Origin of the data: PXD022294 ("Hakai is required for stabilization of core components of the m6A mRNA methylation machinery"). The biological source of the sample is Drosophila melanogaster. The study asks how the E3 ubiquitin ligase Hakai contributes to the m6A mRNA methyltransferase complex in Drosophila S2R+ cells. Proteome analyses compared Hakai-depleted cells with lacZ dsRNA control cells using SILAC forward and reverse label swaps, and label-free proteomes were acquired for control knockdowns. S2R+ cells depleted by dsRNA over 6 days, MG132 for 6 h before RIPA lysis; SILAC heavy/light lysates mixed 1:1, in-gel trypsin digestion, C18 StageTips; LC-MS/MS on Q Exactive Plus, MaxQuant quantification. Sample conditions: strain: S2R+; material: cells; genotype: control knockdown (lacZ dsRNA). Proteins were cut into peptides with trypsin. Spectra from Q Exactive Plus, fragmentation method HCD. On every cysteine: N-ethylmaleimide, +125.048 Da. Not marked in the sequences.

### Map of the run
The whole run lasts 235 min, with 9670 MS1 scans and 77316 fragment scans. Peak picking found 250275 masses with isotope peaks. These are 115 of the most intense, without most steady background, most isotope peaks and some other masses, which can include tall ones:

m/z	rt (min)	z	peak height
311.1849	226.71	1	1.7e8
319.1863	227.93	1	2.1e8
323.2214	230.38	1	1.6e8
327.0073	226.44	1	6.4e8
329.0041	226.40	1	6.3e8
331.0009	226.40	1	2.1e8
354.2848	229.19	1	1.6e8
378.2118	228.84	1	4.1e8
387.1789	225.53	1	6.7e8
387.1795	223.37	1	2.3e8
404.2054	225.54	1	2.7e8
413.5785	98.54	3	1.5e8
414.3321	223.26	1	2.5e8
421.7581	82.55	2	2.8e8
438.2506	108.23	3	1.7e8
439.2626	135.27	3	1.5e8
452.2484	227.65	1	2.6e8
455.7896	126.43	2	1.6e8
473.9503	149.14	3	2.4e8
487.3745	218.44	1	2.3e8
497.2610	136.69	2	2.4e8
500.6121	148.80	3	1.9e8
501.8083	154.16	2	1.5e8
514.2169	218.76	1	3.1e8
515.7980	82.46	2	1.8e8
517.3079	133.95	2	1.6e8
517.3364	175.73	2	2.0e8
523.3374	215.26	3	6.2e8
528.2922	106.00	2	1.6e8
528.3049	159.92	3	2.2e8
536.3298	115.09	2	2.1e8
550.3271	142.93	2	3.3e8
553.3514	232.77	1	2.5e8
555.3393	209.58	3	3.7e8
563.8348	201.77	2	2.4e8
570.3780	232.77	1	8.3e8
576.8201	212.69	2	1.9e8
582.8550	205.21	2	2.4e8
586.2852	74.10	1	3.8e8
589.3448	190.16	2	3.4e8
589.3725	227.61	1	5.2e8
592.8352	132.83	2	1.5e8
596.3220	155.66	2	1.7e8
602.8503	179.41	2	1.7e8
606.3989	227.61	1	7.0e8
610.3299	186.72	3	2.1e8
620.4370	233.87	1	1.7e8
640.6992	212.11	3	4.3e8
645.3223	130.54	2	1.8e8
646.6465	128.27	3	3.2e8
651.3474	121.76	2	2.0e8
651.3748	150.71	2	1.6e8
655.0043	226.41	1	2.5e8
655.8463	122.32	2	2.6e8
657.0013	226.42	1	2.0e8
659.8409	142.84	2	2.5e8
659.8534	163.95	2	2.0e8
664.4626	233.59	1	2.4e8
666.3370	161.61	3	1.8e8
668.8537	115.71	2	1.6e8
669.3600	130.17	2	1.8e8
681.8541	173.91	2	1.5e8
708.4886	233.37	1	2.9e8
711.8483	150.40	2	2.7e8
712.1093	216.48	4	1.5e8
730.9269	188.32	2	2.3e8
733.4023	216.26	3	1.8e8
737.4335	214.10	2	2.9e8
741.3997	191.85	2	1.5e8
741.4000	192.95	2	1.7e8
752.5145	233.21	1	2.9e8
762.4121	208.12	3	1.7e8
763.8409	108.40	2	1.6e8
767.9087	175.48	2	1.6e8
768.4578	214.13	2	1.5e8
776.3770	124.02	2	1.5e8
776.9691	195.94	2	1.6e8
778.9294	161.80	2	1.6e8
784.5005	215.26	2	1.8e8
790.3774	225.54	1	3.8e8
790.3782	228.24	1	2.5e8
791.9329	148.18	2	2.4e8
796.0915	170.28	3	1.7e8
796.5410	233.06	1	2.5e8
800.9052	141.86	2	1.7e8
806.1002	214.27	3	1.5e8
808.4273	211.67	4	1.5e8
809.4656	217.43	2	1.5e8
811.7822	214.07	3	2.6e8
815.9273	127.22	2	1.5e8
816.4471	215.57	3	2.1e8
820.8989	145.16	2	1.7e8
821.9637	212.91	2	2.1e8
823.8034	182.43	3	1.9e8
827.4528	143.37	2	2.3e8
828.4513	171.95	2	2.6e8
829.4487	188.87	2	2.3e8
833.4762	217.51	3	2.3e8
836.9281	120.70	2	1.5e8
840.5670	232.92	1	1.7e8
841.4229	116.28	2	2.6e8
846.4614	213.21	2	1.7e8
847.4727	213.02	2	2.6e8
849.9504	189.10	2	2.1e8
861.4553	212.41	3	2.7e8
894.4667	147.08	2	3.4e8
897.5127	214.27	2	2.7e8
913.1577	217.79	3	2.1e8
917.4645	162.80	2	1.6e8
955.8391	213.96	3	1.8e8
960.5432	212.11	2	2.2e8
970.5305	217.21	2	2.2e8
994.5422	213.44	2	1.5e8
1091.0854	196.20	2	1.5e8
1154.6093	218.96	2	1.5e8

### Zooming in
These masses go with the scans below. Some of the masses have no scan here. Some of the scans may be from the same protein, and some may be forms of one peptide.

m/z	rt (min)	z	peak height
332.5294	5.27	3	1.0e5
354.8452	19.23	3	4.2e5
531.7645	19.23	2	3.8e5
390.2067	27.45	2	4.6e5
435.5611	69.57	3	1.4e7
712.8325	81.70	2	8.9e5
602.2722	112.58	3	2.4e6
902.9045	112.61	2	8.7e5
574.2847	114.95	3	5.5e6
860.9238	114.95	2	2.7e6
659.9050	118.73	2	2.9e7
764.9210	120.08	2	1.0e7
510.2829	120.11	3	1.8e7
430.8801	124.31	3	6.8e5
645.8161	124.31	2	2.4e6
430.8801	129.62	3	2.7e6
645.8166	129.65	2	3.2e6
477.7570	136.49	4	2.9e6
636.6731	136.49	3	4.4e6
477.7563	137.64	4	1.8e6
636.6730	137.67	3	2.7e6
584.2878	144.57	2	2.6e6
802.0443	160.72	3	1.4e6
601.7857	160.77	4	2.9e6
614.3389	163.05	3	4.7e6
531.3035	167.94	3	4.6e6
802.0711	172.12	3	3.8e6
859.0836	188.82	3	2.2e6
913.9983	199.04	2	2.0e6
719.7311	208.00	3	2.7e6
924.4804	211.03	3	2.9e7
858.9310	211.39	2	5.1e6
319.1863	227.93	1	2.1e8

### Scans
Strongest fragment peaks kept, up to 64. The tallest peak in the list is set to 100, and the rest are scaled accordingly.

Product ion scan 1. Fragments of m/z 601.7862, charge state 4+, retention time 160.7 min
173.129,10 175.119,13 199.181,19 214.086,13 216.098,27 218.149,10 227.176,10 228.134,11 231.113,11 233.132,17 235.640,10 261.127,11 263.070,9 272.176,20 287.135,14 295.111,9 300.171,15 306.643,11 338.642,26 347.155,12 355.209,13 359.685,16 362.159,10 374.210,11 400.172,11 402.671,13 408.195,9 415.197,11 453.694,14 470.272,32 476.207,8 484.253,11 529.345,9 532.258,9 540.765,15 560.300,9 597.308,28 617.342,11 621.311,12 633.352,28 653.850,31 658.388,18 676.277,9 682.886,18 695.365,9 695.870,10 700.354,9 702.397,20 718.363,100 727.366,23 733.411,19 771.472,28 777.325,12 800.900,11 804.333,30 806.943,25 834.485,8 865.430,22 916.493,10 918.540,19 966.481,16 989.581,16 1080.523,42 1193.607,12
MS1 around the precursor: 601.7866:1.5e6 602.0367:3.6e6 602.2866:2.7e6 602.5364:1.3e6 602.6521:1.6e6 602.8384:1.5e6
Peak identities:
y2	218.15
y3	355.21
y4	484.25
y5	621.31
y6	718.36
y6²⁺	359.69
y7	865.43
y8	966.48
y9	1080.52
y9²⁺	540.77
y10	1193.61
y10²⁺	597.31
y11²⁺	653.85
y12²⁺	727.37
y13²⁺	800.90
b2	300.17
b3	415.20
b5	676.28
b6	804.33
y6-H2O	700.35
y12-CH4SO²⁺	695.37
a2	272.18
int(LI-CO)	199.18
int(NT)	216.10
int(LI)	227.18
int(IN)	228.13
int(M(ox)L-CO)	233.13
int(M(ox)L)	261.13
int(DM(ox))	263.07
int(FM(ox))	295.11
int(M(ox)LI)	374.21
int(FM(ox)L)	408.20
y12-CH4SO²⁺+i	695.87
Proposed sequence: IWDM(ox)NQFM(ox)LINTFPHEHAK
Confidence: 0.99
Also possible: none

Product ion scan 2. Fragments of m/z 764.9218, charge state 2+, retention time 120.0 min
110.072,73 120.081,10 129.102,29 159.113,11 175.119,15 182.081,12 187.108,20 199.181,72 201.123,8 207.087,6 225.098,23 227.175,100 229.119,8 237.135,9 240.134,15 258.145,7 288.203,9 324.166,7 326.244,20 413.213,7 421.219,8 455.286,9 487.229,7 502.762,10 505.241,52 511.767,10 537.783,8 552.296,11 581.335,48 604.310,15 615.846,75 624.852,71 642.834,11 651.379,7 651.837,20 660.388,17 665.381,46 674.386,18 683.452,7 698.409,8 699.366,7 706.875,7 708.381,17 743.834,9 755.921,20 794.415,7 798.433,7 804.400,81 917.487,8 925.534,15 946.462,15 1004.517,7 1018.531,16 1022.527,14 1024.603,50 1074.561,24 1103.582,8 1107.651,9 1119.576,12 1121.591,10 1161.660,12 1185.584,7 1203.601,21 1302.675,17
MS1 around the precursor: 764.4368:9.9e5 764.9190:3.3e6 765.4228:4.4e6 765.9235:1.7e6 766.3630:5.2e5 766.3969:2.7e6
Peak identities:
y1	182.08
y4	505.24
y5	604.31
y8	946.46
y9	1074.56
y9²⁺	537.78
y10	1203.60
y11	1302.68
y11²⁺	651.84
y12²⁺	708.38
b2	227.18
b3	326.24
b4	455.29
b6	698.41
b8	925.53
b9	1024.60
b10	1161.66
b10²⁺	581.34
b11²⁺	624.85
b12²⁺	674.39
y4-H2O	487.23
y10-H2O	1185.58
y11-H2O²⁺	642.83
b11-H2O²⁺	615.85
b12-H2O²⁺	665.38
a2	199.18
parent-H2O²⁺	755.92
int(SV-CO)	159.11
int(SV)	187.11
int(VE-CO)	201.12
int(HS-H2O)	207.09
int(HS)	225.10
int(VE)	229.12
int(VH)	237.14
int(EK-H2O)	240.13
int(EK)	258.15
int(VHS)	324.17
immonium H	110.07
Proposed sequence: LLVEKDNIVHSVY
Confidence: 0.99
Also possible: none

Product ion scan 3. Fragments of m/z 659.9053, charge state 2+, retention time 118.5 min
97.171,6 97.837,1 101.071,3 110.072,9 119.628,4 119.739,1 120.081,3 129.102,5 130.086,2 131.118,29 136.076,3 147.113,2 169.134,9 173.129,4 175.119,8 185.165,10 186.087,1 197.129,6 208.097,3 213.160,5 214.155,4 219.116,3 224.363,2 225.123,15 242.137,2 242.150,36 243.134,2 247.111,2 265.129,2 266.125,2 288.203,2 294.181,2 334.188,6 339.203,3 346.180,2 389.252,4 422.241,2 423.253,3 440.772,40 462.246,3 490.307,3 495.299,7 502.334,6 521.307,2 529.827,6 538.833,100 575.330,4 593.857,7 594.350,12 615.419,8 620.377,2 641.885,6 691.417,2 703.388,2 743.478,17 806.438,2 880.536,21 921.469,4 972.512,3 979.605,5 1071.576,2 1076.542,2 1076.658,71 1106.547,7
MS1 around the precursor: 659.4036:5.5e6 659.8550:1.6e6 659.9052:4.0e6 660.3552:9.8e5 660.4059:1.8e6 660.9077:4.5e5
Peak identities: no ion series assigned
Proposed sequence: unidentified
A peptide near this m/z would explain some peaks: LQPVHQILTLR (2+), giving y1 175.12, b2 242.15, y2 288.20, b3 339.20, y3 389.25, y4 502.33, b5 575.33, y5 615.42, b6 703.39, y6 743.48, y7 880.54, y8 979.61, y9 1076.66

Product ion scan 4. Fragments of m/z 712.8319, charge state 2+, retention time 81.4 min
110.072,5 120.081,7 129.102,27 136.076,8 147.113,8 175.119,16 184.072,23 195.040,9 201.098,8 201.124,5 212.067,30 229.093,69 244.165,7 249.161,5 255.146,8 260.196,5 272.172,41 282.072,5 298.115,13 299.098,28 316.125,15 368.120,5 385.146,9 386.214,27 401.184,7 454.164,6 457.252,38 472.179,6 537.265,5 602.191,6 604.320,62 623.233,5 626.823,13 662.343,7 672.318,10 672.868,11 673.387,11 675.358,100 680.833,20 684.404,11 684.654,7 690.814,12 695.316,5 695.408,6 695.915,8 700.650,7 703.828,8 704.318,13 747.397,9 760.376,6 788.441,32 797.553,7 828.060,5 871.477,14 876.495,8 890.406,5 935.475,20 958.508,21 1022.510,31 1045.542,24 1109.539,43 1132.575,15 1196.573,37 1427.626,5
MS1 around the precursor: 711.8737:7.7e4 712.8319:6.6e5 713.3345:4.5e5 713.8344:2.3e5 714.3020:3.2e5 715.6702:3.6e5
Peak identities:
y1	175.12
y2	272.17
y3	386.21
y4	457.25
y5	604.32
y6	675.36
y7	788.44
y8	935.48
y9	1022.51
y10	1109.54
y11	1196.57
b2	229.09
b3	316.13
y2-NH3	255.15
y8-CH4SO	871.48
y9-CH4SO	958.51
y10-CH4SO	1045.54
y11-CH4SO	1132.58
b2-NH3	212.07
b3-H2O	298.12
b3-NH3	299.10
b4-H2O	385.15
b5-H2O	472.18
a2	201.10
parent-CH4SO²⁺	680.83
parent-H2O²⁺	703.83
parent-NH3²⁺	704.32
immonium F	120.08
Proposed sequence: NNSSSM(ox)IAFANPR
Confidence: 0.99
Also possible: none

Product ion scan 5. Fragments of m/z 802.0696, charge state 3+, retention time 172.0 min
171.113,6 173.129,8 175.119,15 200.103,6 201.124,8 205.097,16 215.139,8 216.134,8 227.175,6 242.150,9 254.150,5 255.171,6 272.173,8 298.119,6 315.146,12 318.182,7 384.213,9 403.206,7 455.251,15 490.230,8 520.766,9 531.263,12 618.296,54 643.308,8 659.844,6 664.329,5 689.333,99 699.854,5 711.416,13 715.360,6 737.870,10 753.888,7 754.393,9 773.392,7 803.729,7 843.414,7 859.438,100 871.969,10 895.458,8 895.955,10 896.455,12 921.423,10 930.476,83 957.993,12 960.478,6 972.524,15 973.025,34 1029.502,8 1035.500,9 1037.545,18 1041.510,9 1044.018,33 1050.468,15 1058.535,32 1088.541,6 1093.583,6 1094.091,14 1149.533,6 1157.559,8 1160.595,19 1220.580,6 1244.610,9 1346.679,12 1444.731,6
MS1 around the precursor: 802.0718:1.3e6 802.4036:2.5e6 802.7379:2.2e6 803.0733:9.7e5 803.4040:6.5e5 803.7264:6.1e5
Peak identities:
y1	175.12
y3	403.21
y4	531.26
y5	618.30
y6	689.33
y8	859.44
y9	930.48
y10	1058.54
y11	1244.61
y13	1444.73
y16²⁺	871.97
y18²⁺	957.99
y20²⁺	1044.02
b2	205.10
b3	318.18
b5	490.23
b10	960.48
b12	1160.60
b13	1346.68
b14²⁺	737.87
b15²⁺	773.39
y10-NH3	1041.51
y10-H2O²⁺	520.77
y20-NH3²⁺	1035.50
b11-H2O	1029.50
int(GI)	171.11
int(LS-CO)	173.13
int(QA)	200.10
int(LS)	201.12
int(AGI)	242.15
int(WQ)	315.15
Proposed sequence: FGIGDGDGKLSLWQAGIASQNNR
Confidence: 0.99
Also possible: none

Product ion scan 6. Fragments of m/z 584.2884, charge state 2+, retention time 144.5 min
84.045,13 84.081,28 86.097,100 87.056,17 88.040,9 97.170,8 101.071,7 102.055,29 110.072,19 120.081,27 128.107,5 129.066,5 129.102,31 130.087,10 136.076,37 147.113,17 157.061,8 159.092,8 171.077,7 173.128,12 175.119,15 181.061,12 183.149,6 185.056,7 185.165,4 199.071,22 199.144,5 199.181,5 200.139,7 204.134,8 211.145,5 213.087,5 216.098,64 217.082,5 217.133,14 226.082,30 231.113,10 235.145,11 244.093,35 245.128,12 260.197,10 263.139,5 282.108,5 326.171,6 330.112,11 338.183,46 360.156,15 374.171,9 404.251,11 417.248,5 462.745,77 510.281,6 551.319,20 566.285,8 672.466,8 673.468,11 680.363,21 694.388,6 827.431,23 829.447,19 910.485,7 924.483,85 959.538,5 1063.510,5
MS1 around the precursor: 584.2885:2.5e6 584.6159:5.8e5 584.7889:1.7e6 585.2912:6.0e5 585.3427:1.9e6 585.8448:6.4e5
Peak identities:
y1	147.11
y2	204.13
y4	404.25
y5	551.32
y6	680.36
y7	827.43
y8	924.48
y8²⁺	462.75
b2	244.09
y1-H2O	129.10
y1-NH3	130.09
b2-H2O	226.08
a1	87.06
a2	216.10
int(PF-CO)	217.13
int(PF)	245.13
int(EPF)	374.17
immonium E-H2O	84.05
immonium K-NH3	84.08
immonium L/I	86.10
immonium E	102.06
immonium F	120.08
Proposed sequence: NEPFEFSLGK
Confidence: 0.99
Also possible: none

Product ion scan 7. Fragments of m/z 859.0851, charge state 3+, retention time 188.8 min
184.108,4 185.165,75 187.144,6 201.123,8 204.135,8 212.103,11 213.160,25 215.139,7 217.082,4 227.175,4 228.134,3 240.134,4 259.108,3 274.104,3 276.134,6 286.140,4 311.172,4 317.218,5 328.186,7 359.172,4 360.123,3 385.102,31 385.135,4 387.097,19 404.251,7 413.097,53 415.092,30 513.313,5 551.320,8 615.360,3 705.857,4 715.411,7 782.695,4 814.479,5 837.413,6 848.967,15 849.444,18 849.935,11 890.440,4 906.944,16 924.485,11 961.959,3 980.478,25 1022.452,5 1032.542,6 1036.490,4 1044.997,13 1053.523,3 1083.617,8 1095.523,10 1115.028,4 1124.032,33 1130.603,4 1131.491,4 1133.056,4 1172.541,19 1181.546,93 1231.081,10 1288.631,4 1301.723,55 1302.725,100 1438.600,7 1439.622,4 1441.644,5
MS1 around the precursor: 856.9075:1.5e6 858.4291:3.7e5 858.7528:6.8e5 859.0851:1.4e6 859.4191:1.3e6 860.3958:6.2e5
Peak identities:
y2	204.14
y3	317.22
y4	404.25
y5	551.32
y8	924.49
y9	1053.52
y12²⁺	705.86
y16²⁺	906.94
y17²⁺	980.48
y18²⁺	1045.00
y19²⁺	1095.52
y20²⁺	1124.03
y21²⁺	1181.55
y22²⁺	1231.08
b2	213.16
b3	328.19
y9-NH3	1036.49
y20-H2O²⁺	1115.03
y21-H2O²⁺	1172.54
a2	185.17
int(SL)	201.12
int(DGT)	274.10
Proposed sequence: LVDGTEFDSSLSRNEPFEFSLGK isolated at M+1
Confidence: 0.99
Also possible: none

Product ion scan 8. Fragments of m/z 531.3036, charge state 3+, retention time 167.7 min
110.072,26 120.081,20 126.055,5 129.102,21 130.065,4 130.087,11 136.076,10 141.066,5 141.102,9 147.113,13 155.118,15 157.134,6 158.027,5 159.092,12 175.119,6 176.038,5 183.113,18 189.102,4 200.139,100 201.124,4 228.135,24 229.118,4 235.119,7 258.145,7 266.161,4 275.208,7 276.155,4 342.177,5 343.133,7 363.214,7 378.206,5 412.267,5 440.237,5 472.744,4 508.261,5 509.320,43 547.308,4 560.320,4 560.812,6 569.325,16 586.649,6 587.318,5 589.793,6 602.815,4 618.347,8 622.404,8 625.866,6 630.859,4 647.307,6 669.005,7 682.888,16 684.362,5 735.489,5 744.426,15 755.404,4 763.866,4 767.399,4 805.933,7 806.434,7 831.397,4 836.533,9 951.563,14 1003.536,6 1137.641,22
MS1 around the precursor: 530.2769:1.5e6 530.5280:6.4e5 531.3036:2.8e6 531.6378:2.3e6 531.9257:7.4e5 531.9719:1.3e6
Peak identities:
y1	147.11
y2	275.21
y3	412.27
y4	509.32
y5	622.40
y6	735.49
y7	836.53
y8	951.56
y9	1137.64
y9²⁺	569.33
y10²⁺	625.87
y11²⁺	682.89
b2	228.14
b3	342.18
y1-H2O	129.10
y1-NH3	130.09
y9-H2O²⁺	560.32
y9-NH3²⁺	560.81
a2	200.14
int(PH)	235.12
int(HK)	266.16
int(PHK)	363.21
immonium H	110.07
immonium W	159.09
Proposed sequence: NINIWDTLLPHKK
Confidence: 0.99
Also possible: none

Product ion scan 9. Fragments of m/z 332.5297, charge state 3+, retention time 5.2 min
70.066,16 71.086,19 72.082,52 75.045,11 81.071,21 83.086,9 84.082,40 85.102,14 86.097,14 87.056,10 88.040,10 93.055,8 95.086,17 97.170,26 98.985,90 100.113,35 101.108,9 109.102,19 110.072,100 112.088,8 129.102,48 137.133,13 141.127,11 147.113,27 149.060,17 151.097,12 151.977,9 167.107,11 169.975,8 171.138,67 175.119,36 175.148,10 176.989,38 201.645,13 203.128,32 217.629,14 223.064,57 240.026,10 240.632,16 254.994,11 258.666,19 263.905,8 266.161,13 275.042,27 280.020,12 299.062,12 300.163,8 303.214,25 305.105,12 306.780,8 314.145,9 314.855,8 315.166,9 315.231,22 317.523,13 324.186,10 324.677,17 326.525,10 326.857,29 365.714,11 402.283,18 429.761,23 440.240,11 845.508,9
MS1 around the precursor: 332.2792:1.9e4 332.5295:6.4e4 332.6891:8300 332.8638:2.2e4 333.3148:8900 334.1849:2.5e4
Peak identities:
y1	175.12
y2	303.21
y3	402.28
y3²⁺	201.65
y4²⁺	258.67
y6²⁺	365.71
y7²⁺	429.76
b2	266.16
b4²⁺	240.63
parent-H2O³⁺	326.53
parent-NH3³⁺	326.86
immonium V	72.08
immonium K-NH3	84.08
immonium N	87.06
immonium D	88.04
immonium K	101.11
immonium H	110.07
immonium R-NH3	112.09
Proposed sequence: HKVDNVKR
Confidence: 0.99
Also possible: none

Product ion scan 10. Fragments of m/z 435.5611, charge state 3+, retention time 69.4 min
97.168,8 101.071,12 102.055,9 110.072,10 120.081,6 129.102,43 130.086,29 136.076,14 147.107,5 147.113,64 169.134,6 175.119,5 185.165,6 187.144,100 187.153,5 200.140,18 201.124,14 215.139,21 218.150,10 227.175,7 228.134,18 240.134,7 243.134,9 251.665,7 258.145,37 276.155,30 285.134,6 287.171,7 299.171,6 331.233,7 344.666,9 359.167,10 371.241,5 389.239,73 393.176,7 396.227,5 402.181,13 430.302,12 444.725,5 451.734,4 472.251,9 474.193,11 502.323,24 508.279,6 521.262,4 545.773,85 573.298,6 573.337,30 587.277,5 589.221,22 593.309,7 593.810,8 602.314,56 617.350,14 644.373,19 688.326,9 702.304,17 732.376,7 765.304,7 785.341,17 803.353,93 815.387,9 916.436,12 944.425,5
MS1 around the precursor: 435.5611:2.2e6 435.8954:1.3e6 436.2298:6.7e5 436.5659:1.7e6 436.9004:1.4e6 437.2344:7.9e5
Peak identities: no ion series assigned
Proposed sequence: no confident match

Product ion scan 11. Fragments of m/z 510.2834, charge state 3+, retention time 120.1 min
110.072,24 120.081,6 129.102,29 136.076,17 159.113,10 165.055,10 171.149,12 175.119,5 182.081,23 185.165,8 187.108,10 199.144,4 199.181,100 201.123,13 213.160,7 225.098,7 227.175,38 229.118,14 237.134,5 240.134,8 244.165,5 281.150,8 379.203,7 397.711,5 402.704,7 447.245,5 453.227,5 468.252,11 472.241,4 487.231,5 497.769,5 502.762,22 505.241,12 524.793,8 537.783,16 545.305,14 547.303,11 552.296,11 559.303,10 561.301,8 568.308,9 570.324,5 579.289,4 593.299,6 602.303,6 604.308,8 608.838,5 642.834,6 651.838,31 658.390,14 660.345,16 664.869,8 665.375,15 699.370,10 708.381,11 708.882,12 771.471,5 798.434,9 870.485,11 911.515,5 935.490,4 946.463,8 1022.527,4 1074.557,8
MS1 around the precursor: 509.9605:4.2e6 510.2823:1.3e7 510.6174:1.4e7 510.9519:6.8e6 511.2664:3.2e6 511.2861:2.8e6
Same neutral mass as scan 2, in a different charge state and at about the same time. Recurring here: that scan's y1, y4, y5, y8, y9, y9²⁺, y11²⁺ and y12²⁺.
Peak identities:
y1	182.08
y2	281.15
y4	505.24
y5	604.31
y8	946.46
y9	1074.56
y9²⁺	537.78
y10²⁺	602.30
y11²⁺	651.84
y12²⁺	708.38
b2	227.18
y4-H2O	487.23
y10-H2O²⁺	593.30
y11-H2O²⁺	642.83
b12-H2O²⁺	665.38
a2	199.18
int(SV-CO)	159.11
int(LV-CO)	185.17
int(SV)	187.11
int(VE-CO)	201.12
int(LV)	213.16
int(HS)	225.10
int(VE)	229.12
int(VH)	237.13
int(VEKD)	472.24
immonium H	110.07
immonium Y	136.08
y12²⁺+i	708.88
Proposed sequence: LLVEKDNIVHSVY
Confidence: 0.99
Also possible: none

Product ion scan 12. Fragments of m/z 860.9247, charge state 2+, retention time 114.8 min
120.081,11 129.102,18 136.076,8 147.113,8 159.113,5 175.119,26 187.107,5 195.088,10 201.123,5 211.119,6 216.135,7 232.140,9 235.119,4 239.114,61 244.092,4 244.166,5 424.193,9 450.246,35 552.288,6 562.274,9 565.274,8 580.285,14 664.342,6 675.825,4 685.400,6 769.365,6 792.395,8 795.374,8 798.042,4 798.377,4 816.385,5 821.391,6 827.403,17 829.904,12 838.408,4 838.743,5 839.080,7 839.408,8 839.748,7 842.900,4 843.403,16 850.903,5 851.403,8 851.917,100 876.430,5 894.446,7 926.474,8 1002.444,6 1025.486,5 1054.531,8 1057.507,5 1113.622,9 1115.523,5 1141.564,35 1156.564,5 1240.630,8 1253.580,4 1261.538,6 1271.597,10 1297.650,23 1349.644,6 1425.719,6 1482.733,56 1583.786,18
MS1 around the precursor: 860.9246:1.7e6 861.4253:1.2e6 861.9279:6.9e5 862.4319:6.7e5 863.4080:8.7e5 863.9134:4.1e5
Peak identities:
y1	175.12
y2	232.14
y4	450.25
y5	565.27
y6	664.34
y7	827.40
y8	926.47
y9	1054.53
y10	1141.56
y11	1240.63
y12	1297.65
y13	1425.72
y14	1482.73
y15	1583.79
y15²⁺	792.40
b2	239.11
b4	424.19
b6	580.29
b8	795.37
b9	894.45
b10	1057.51
b12	1271.60
b6-H2O	562.27
b9-H2O	876.43
b12-H2O	1253.58
a2	211.12
a6	552.29
parent-H2O²⁺	851.92
int(VS-CO)	159.11
int(VS)	187.11
immonium F	120.08
immonium Y	136.08
Proposed sequence: HTGQGVSQVYVDAFGR
Confidence: 0.99
Also possible: none

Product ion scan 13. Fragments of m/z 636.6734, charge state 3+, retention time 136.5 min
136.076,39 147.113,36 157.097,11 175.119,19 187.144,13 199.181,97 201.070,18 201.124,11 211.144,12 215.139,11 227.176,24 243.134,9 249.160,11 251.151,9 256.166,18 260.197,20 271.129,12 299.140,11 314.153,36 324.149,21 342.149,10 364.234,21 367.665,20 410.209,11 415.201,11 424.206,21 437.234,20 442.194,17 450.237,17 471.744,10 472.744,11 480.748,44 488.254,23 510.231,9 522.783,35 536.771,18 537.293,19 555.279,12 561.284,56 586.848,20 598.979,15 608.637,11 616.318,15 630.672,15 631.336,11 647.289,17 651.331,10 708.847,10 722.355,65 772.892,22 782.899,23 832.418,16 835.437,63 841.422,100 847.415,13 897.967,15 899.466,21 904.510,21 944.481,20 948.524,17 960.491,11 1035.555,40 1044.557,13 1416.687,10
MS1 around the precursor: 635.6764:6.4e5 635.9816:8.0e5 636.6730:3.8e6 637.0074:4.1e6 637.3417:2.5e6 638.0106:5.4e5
Peak identities:
y1	147.11
y2	260.20
y3	488.25
y5	722.36
y6	835.44
y7	948.52
y8	1035.56
y10²⁺	651.33
y11	1416.69
y11²⁺	708.85
y12²⁺	772.89
y13²⁺	841.42
y13³⁺	561.28
y14²⁺	897.97
y14³⁺	598.98
b2	227.18
b3	364.23
b7²⁺	437.23
b8	960.49
b8²⁺	480.75
b9²⁺	537.29
y13-H2O²⁺	832.42
b8-H2O²⁺	471.74
a2	199.18
parent-H2O³⁺	630.67
int(SI)	201.12
int(IH)	251.15
int(CL-CO)	314.15
int(CL)	342.15
int(KDHE)	510.23
Proposed sequence: IIHKDHESILSFCLK
Confidence: 0.99
Also possible: none

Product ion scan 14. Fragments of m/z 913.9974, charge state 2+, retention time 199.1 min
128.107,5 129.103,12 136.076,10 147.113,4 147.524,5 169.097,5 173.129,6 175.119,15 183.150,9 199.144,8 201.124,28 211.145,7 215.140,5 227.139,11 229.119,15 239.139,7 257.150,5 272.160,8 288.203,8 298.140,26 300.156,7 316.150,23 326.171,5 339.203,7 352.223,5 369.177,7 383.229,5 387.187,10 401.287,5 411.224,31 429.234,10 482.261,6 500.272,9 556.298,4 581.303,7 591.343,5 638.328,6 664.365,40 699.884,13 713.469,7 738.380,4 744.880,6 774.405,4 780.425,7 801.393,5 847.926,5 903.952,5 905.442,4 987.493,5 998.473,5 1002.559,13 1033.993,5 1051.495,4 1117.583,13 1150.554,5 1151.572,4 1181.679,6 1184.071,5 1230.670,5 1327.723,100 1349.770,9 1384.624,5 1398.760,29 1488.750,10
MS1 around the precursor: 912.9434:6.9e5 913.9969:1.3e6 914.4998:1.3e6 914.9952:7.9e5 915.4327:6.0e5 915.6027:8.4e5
Peak identities:
y1	175.12
y2	288.20
y3	401.29
y6	713.47
y9	1002.56
y10	1117.58
y11	1230.67
y12	1327.72
y12²⁺	664.37
y13	1398.76
y13²⁺	699.88
b2	229.12
b3	316.15
b4	429.23
b5	500.27
b3-H2O	298.14
b4-H2O	411.22
b5-H2O	482.26
a2	201.12
int(AP)	169.10
int(PL-CO)	183.15
int(PL)	211.15
int(SIA)	272.16
int(PLD)	326.17
Proposed sequence: DISIAPLDSSDQALILR
Confidence: 0.99
Also possible: none

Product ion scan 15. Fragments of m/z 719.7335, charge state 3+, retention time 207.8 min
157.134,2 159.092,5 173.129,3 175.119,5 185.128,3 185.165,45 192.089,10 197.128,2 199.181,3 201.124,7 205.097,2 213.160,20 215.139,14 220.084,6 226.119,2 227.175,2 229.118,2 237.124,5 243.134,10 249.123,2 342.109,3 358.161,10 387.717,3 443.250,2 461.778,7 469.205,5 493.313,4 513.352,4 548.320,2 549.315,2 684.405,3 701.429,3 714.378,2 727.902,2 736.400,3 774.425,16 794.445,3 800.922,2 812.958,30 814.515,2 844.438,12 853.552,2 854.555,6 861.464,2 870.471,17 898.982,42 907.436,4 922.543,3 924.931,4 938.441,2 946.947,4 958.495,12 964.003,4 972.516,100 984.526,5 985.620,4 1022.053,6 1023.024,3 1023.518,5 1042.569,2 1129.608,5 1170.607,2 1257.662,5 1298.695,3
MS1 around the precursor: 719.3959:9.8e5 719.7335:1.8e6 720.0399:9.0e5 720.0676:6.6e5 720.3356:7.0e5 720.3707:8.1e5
Peak identities: no ion series assigned
Proposed sequence: unidentified
A peptide near this m/z would explain some peaks: LEDISETIQSCLSTPLRK (3+), giving b2 243.13, b3 358.16, y4 513.35, y6 701.43, y7 814.52, y8 1042.57, y9 1129.61, y10 1257.66

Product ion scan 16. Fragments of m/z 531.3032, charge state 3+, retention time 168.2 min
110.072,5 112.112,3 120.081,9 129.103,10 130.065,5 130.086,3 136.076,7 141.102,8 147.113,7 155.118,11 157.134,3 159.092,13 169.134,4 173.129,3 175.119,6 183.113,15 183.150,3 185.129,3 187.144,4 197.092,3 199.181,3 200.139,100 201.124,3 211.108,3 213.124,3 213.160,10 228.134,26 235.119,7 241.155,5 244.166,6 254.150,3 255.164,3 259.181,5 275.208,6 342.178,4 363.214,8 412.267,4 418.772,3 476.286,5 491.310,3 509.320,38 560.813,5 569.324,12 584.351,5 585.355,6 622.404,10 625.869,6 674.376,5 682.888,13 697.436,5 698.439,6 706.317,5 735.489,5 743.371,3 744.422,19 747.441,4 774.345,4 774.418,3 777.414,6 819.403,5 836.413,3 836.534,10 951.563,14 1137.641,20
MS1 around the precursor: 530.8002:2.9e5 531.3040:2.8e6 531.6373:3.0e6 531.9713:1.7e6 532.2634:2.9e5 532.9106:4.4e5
Same precursor as scan 8 and at about the same time. Shared peaks include that scan's y5, y6, y7, y8, y9, y9²⁺, y10²⁺ and y11²⁺.
Peak identities:
y1	147.11
y2	275.21
y3	412.27
y4	509.32
y4²⁺	255.16
y5	622.40
y6	735.49
y7	836.53
y7²⁺	418.77
y8	951.56
y8²⁺	476.29
y9	1137.64
y9²⁺	569.32
y10²⁺	625.87
y11²⁺	682.89
b2	228.13
b3	342.18
y1-H2O	129.10
y1-NH3	130.09
y4-H2O	491.31
y9-NH3²⁺	560.81
y11-NH3²⁺	674.38
b2-NH3	211.11
a2	200.14
int(PH)	235.12
int(PHK)	363.21
immonium H	110.07
immonium W	159.09
Proposed sequence: NINIWDTLLPHKK
Confidence: 0.99
Also possible: none

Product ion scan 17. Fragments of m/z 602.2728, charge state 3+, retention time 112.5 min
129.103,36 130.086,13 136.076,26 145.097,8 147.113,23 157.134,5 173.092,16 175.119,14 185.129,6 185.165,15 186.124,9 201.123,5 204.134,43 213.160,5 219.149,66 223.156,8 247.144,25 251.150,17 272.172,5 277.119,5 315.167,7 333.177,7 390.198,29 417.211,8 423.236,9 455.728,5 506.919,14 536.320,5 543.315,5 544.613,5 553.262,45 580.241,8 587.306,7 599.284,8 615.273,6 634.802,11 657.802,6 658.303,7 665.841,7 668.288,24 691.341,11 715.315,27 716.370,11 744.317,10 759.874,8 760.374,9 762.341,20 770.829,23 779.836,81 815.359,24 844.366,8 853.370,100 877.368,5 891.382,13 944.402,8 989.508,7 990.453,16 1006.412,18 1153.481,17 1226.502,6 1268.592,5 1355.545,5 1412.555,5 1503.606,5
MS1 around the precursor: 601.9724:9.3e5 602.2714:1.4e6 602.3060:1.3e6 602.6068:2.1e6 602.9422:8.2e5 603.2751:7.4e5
Peak identities:
y1	147.11
y2	204.13
y3	333.18
y4	390.20
y5	553.26
y6	668.29
y7	815.36
y8	944.40
y11²⁺	657.80
y12²⁺	715.32
y13²⁺	779.84
y14²⁺	853.37
b2	247.14
b6	762.34
b8	990.45
y1-H2O	129.10
y1-NH3	130.09
y2-H2O	186.12
y3-H2O	315.17
y13-H2O²⁺	770.83
y14-H2O²⁺	844.37
a2	219.15
int(FE)	277.12
immonium Y	136.08
y11²⁺+i	658.30
Proposed sequence: VFEDRDVEFDYGEGK
Confidence: 0.99
Also possible: none

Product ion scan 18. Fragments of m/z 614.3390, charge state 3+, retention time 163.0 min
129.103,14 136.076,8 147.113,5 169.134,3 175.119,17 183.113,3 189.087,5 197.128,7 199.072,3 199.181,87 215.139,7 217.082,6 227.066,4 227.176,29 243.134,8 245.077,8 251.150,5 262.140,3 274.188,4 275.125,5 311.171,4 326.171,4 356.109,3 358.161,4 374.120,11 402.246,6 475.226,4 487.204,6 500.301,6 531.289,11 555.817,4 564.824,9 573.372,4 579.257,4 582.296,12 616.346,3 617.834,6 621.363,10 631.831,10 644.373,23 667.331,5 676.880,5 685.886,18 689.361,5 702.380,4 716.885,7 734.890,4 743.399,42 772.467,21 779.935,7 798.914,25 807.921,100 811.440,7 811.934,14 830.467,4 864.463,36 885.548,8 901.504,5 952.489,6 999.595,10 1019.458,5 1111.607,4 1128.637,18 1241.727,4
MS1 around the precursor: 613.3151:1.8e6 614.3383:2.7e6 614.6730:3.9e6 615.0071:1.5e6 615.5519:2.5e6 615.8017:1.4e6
Peak identities:
y1	175.12
y2	274.19
y3	402.25
y4	531.29
y5	644.37
y6	772.47
y7	885.55
y8	999.60
y8²⁺	500.30
y9	1128.64
y9²⁺	564.82
y10	1241.73
y10²⁺	621.36
y11²⁺	685.89
y12²⁺	743.40
y13²⁺	807.92
y14²⁺	864.46
b2	227.18
y9-NH3	1111.61
y9-H2O²⁺	555.82
y11-H2O²⁺	676.88
y12-NH3²⁺	734.89
y13-H2O²⁺	798.91
a2	199.18
int(LE-CO)	215.14
int(ED-CO)	217.08
int(ED-H2O)	227.07
int(LE)	243.13
int(ED)	245.08
int(EDE-H2O)	356.11
int(LED)	358.16
int(EDE)	374.12
int(LEDE)	487.20
Proposed sequence: LLEDEIENLKLEQVR
Confidence: 0.99
Also possible: none

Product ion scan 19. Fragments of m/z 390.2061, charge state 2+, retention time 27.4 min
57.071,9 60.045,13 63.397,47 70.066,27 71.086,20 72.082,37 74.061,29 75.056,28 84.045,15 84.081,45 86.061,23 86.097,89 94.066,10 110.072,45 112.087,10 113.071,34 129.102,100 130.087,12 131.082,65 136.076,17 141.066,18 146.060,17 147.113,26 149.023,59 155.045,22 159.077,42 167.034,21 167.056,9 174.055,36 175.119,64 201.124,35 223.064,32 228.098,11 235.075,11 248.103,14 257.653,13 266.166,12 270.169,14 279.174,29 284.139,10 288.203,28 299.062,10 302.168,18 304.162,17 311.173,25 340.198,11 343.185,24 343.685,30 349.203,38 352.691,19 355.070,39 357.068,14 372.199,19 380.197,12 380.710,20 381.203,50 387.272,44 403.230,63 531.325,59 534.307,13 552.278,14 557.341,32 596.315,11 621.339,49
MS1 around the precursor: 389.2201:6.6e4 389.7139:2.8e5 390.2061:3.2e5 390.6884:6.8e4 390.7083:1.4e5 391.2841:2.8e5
Peak identities:
y1	175.12
y2	288.20
y3	387.27
y4	534.31
y5	621.34
y5²⁺	311.17
b2	159.08
y5-CH4SO	557.34
y5-CH4SO²⁺	279.17
y5-H2O²⁺	302.17
y6-H2O²⁺	352.69
b2-H2O	141.07
b3-H2O	228.10
a2	131.08
parent-H2O²⁺	381.20
immonium S	60.05
immonium V	72.08
immonium T	74.06
immonium L/I	86.10
immonium R-NH3	112.09
Proposed sequence: GTSM(ox)VLR
Confidence: 0.75
Also possible: none

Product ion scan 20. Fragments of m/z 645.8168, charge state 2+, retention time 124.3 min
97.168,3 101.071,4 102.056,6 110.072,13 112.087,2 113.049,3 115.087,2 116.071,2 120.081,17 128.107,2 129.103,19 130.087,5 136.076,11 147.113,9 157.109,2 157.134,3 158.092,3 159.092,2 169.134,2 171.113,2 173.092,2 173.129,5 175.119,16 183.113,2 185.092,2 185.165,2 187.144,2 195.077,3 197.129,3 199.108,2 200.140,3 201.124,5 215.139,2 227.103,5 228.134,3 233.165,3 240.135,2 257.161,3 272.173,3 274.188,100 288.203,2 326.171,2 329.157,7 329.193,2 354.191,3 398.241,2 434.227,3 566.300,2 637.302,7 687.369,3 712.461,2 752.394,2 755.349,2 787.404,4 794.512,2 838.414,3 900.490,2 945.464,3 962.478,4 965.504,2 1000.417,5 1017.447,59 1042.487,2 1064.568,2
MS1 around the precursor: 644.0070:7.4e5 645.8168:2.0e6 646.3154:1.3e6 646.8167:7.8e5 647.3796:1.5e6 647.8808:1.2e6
Peak identities:
y1	175.12
y2	274.19
y7	962.48
b3	329.16
b6	755.35
b8	1017.45
y1-H2O	157.11
y1-NH3	158.09
y2-NH3	257.16
b8-NH3	1000.42
parent-NH3²⁺	637.30
immonium R-NH3	112.09
immonium F	120.08
Proposed sequence: RGDVCVFDVR
Confidence: 0.90
Also possible: none

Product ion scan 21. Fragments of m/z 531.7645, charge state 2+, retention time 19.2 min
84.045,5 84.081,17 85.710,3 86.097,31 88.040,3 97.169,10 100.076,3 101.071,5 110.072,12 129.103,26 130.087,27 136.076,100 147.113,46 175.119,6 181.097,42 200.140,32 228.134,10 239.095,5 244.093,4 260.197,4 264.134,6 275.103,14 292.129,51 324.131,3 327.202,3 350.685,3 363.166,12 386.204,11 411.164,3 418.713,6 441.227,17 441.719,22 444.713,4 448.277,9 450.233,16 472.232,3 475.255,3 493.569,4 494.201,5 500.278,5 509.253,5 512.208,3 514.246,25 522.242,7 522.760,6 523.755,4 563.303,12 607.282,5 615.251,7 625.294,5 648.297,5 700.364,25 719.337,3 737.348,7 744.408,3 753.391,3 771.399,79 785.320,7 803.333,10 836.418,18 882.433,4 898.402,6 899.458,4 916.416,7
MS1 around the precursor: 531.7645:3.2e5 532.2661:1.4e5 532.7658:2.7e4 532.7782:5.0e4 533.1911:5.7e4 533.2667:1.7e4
Peak identities:
y1	147.11
y2	260.20
y4	448.28
y5	563.30
y6	700.36
y6²⁺	350.69
y7	771.40
y7²⁺	386.20
y8	899.46
y8²⁺	450.23
b2	292.13
b3	363.17
b5	615.25
b7	803.33
b8	916.42
y1-H2O	129.10
y1-NH3	130.09
y7-H2O	753.39
y8-NH3	882.43
y8-H2O²⁺	441.23
y8-NH3²⁺	441.72
b2-NH3	275.10
b7-H2O	785.32
b8-H2O	898.40
a2	264.13
parent-H2O²⁺	522.76
int(AHD)	324.13
int(AHDS)	411.16
immonium Q-NH3	84.05
immonium K-NH3	84.08
immonium L/I	86.10
immonium D	88.04
immonium Q	101.07
immonium H	110.07
immonium Y	136.08
Proposed sequence: YQAHDSTIK
Confidence: 0.99
Also possible: none

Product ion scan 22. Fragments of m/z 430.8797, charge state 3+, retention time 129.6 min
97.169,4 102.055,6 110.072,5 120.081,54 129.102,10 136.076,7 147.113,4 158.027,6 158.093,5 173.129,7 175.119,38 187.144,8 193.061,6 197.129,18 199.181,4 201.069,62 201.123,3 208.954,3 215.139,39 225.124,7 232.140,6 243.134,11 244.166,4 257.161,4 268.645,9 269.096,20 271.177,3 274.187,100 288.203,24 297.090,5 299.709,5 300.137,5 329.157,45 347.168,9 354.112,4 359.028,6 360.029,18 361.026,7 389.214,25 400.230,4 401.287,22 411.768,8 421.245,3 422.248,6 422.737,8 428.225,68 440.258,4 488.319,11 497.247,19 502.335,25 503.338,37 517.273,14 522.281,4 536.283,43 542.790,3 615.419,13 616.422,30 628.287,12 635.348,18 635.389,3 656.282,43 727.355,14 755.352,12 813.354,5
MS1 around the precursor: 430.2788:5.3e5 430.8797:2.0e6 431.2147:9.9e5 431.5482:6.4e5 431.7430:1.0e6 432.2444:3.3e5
Same neutral mass as scan 20, at another charge, but 5 min later. Shared peaks include scan 20's b3, b6, y1 and y2.
Peak identities:
y1	175.12
y2	274.19
y3	389.21
y4	536.28
y4²⁺	268.65
y5	635.35
b3	329.16
b4	428.23
b5	656.28
b6	755.35
y1-NH3	158.09
y2-NH3	257.16
a4	400.23
a5	628.29
a6	727.36
immonium F	120.08
Proposed sequence: RGDVCVFDVR
Confidence: 0.99
Also possible: none

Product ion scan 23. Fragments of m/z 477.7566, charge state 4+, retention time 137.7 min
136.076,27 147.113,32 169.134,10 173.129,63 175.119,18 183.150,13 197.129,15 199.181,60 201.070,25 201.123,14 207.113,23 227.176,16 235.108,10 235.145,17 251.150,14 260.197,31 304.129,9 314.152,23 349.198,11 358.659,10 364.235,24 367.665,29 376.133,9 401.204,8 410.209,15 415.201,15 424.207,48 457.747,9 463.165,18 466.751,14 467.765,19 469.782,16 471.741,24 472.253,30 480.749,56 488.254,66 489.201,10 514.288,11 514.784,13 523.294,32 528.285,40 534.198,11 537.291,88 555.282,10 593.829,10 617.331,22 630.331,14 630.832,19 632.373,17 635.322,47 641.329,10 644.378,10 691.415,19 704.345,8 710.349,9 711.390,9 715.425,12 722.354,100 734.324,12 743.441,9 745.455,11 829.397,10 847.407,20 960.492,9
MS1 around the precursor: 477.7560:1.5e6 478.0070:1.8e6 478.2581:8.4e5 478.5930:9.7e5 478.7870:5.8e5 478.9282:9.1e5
The same neutral mass as scan 13, at another charge. The peaks in common include scan 13's b3, b8, b8²⁺, b9²⁺, y1, y2, y3 and y5.
Peak identities:
y1	147.11
y2	260.20
y3	488.25
y4	635.32
y5	722.35
b2	227.18
b3	364.24
b8	960.49
b8²⁺	480.75
b9²⁺	537.29
b10²⁺	593.83
y5-H2O	704.35
b8-H2O²⁺	471.74
b9-H2O²⁺	528.29
a2	199.18
int(SI-CO)	173.13
int(SI)	201.12
int(SF-CO)	207.11
int(SF)	235.11
int(IH)	251.15
int(FC)	376.13
int(SFC)	463.17
Proposed sequence: IIHKDHESILSFCLK
Confidence: 0.99
Also possible: none

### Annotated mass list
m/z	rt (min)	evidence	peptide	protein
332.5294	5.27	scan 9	HKVDNVKR	Rbcn-3A
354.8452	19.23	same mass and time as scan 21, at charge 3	YQAHDSTIK	Rbcn-3A
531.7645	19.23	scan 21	YQAHDSTIK	Rbcn-3A
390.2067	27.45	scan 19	GTSM(ox)VLR (uncertain)	Rbcn-3A, if the peptide is right
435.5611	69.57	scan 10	unknown	-
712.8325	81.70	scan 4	NNSSSM(ox)IAFANPR	Rbcn-3A
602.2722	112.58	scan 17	VFEDRDVEFDYGEGK	Fkbp59
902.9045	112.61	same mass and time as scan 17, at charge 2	VFEDRDVEFDYGEGK	Fkbp59
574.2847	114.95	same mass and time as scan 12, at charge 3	HTGQGVSQVYVDAFGR	Rbcn-3A
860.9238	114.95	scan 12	HTGQGVSQVYVDAFGR	Rbcn-3A
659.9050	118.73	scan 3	unknown	-
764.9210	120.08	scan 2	LLVEKDNIVHSVY	Rbcn-3A
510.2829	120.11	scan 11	LLVEKDNIVHSVY	Rbcn-3A
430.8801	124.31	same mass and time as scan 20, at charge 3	RGDVCVFDVR	Rbcn-3A
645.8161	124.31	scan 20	RGDVCVFDVR	Rbcn-3A
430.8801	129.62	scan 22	RGDVCVFDVR	Rbcn-3A
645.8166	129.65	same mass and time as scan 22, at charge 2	RGDVCVFDVR	Rbcn-3A
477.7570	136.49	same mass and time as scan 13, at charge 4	IIHKDHESILSFCLK	Rbcn-3A
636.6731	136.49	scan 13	IIHKDHESILSFCLK	Rbcn-3A
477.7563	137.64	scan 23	IIHKDHESILSFCLK	Rbcn-3A
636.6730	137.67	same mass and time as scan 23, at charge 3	IIHKDHESILSFCLK	Rbcn-3A
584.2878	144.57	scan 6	NEPFEFSLGK	Fkbp59
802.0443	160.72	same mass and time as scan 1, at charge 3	IWDM(ox)NQFM(ox)LINTFPHEHAK	Rbcn-3A
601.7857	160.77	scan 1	IWDM(ox)NQFM(ox)LINTFPHEHAK	Rbcn-3A
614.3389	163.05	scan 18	LLEDEIENLKLEQVR	fl(2)d
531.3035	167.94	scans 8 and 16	NINIWDTLLPHKK	Rbcn-3A
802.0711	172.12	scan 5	FGIGDGDGKLSLWQAGIASQNNR	Rbcn-3A
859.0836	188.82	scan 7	LVDGTEFDSSLSRNEPFEFSLGK isolated at M+1	Fkbp59
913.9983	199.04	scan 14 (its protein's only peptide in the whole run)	DISIAPLDSSDQALILR	LD30826p (Q9VWZ2) (rests on one peptide)
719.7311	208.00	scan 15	unknown	-
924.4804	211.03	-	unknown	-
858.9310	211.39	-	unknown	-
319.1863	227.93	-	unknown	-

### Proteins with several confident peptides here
- Scans 1, 2, 4, 5, 8, 9, 11, 12, 13, 16, 20, 21, 22 and 23: 10 peptides of Rabconnectin-3A (Rbcn-3A, Q9W425). These scans cover residues 3046-3073, 3153-3160, 3214-3236, 3271-3283, 3314-3323, 3331-3339, 3361-3379, 3385-3400 and 3414-3426 of its 3426 residues. Scan 19 may belong here too.
- Scans 6, 7 and 17: 3 peptides of FK506-binding protein 59 (Fkbp59, Q9VL78). These scans cover residues 43-65 and 164-178 of its 439 residues.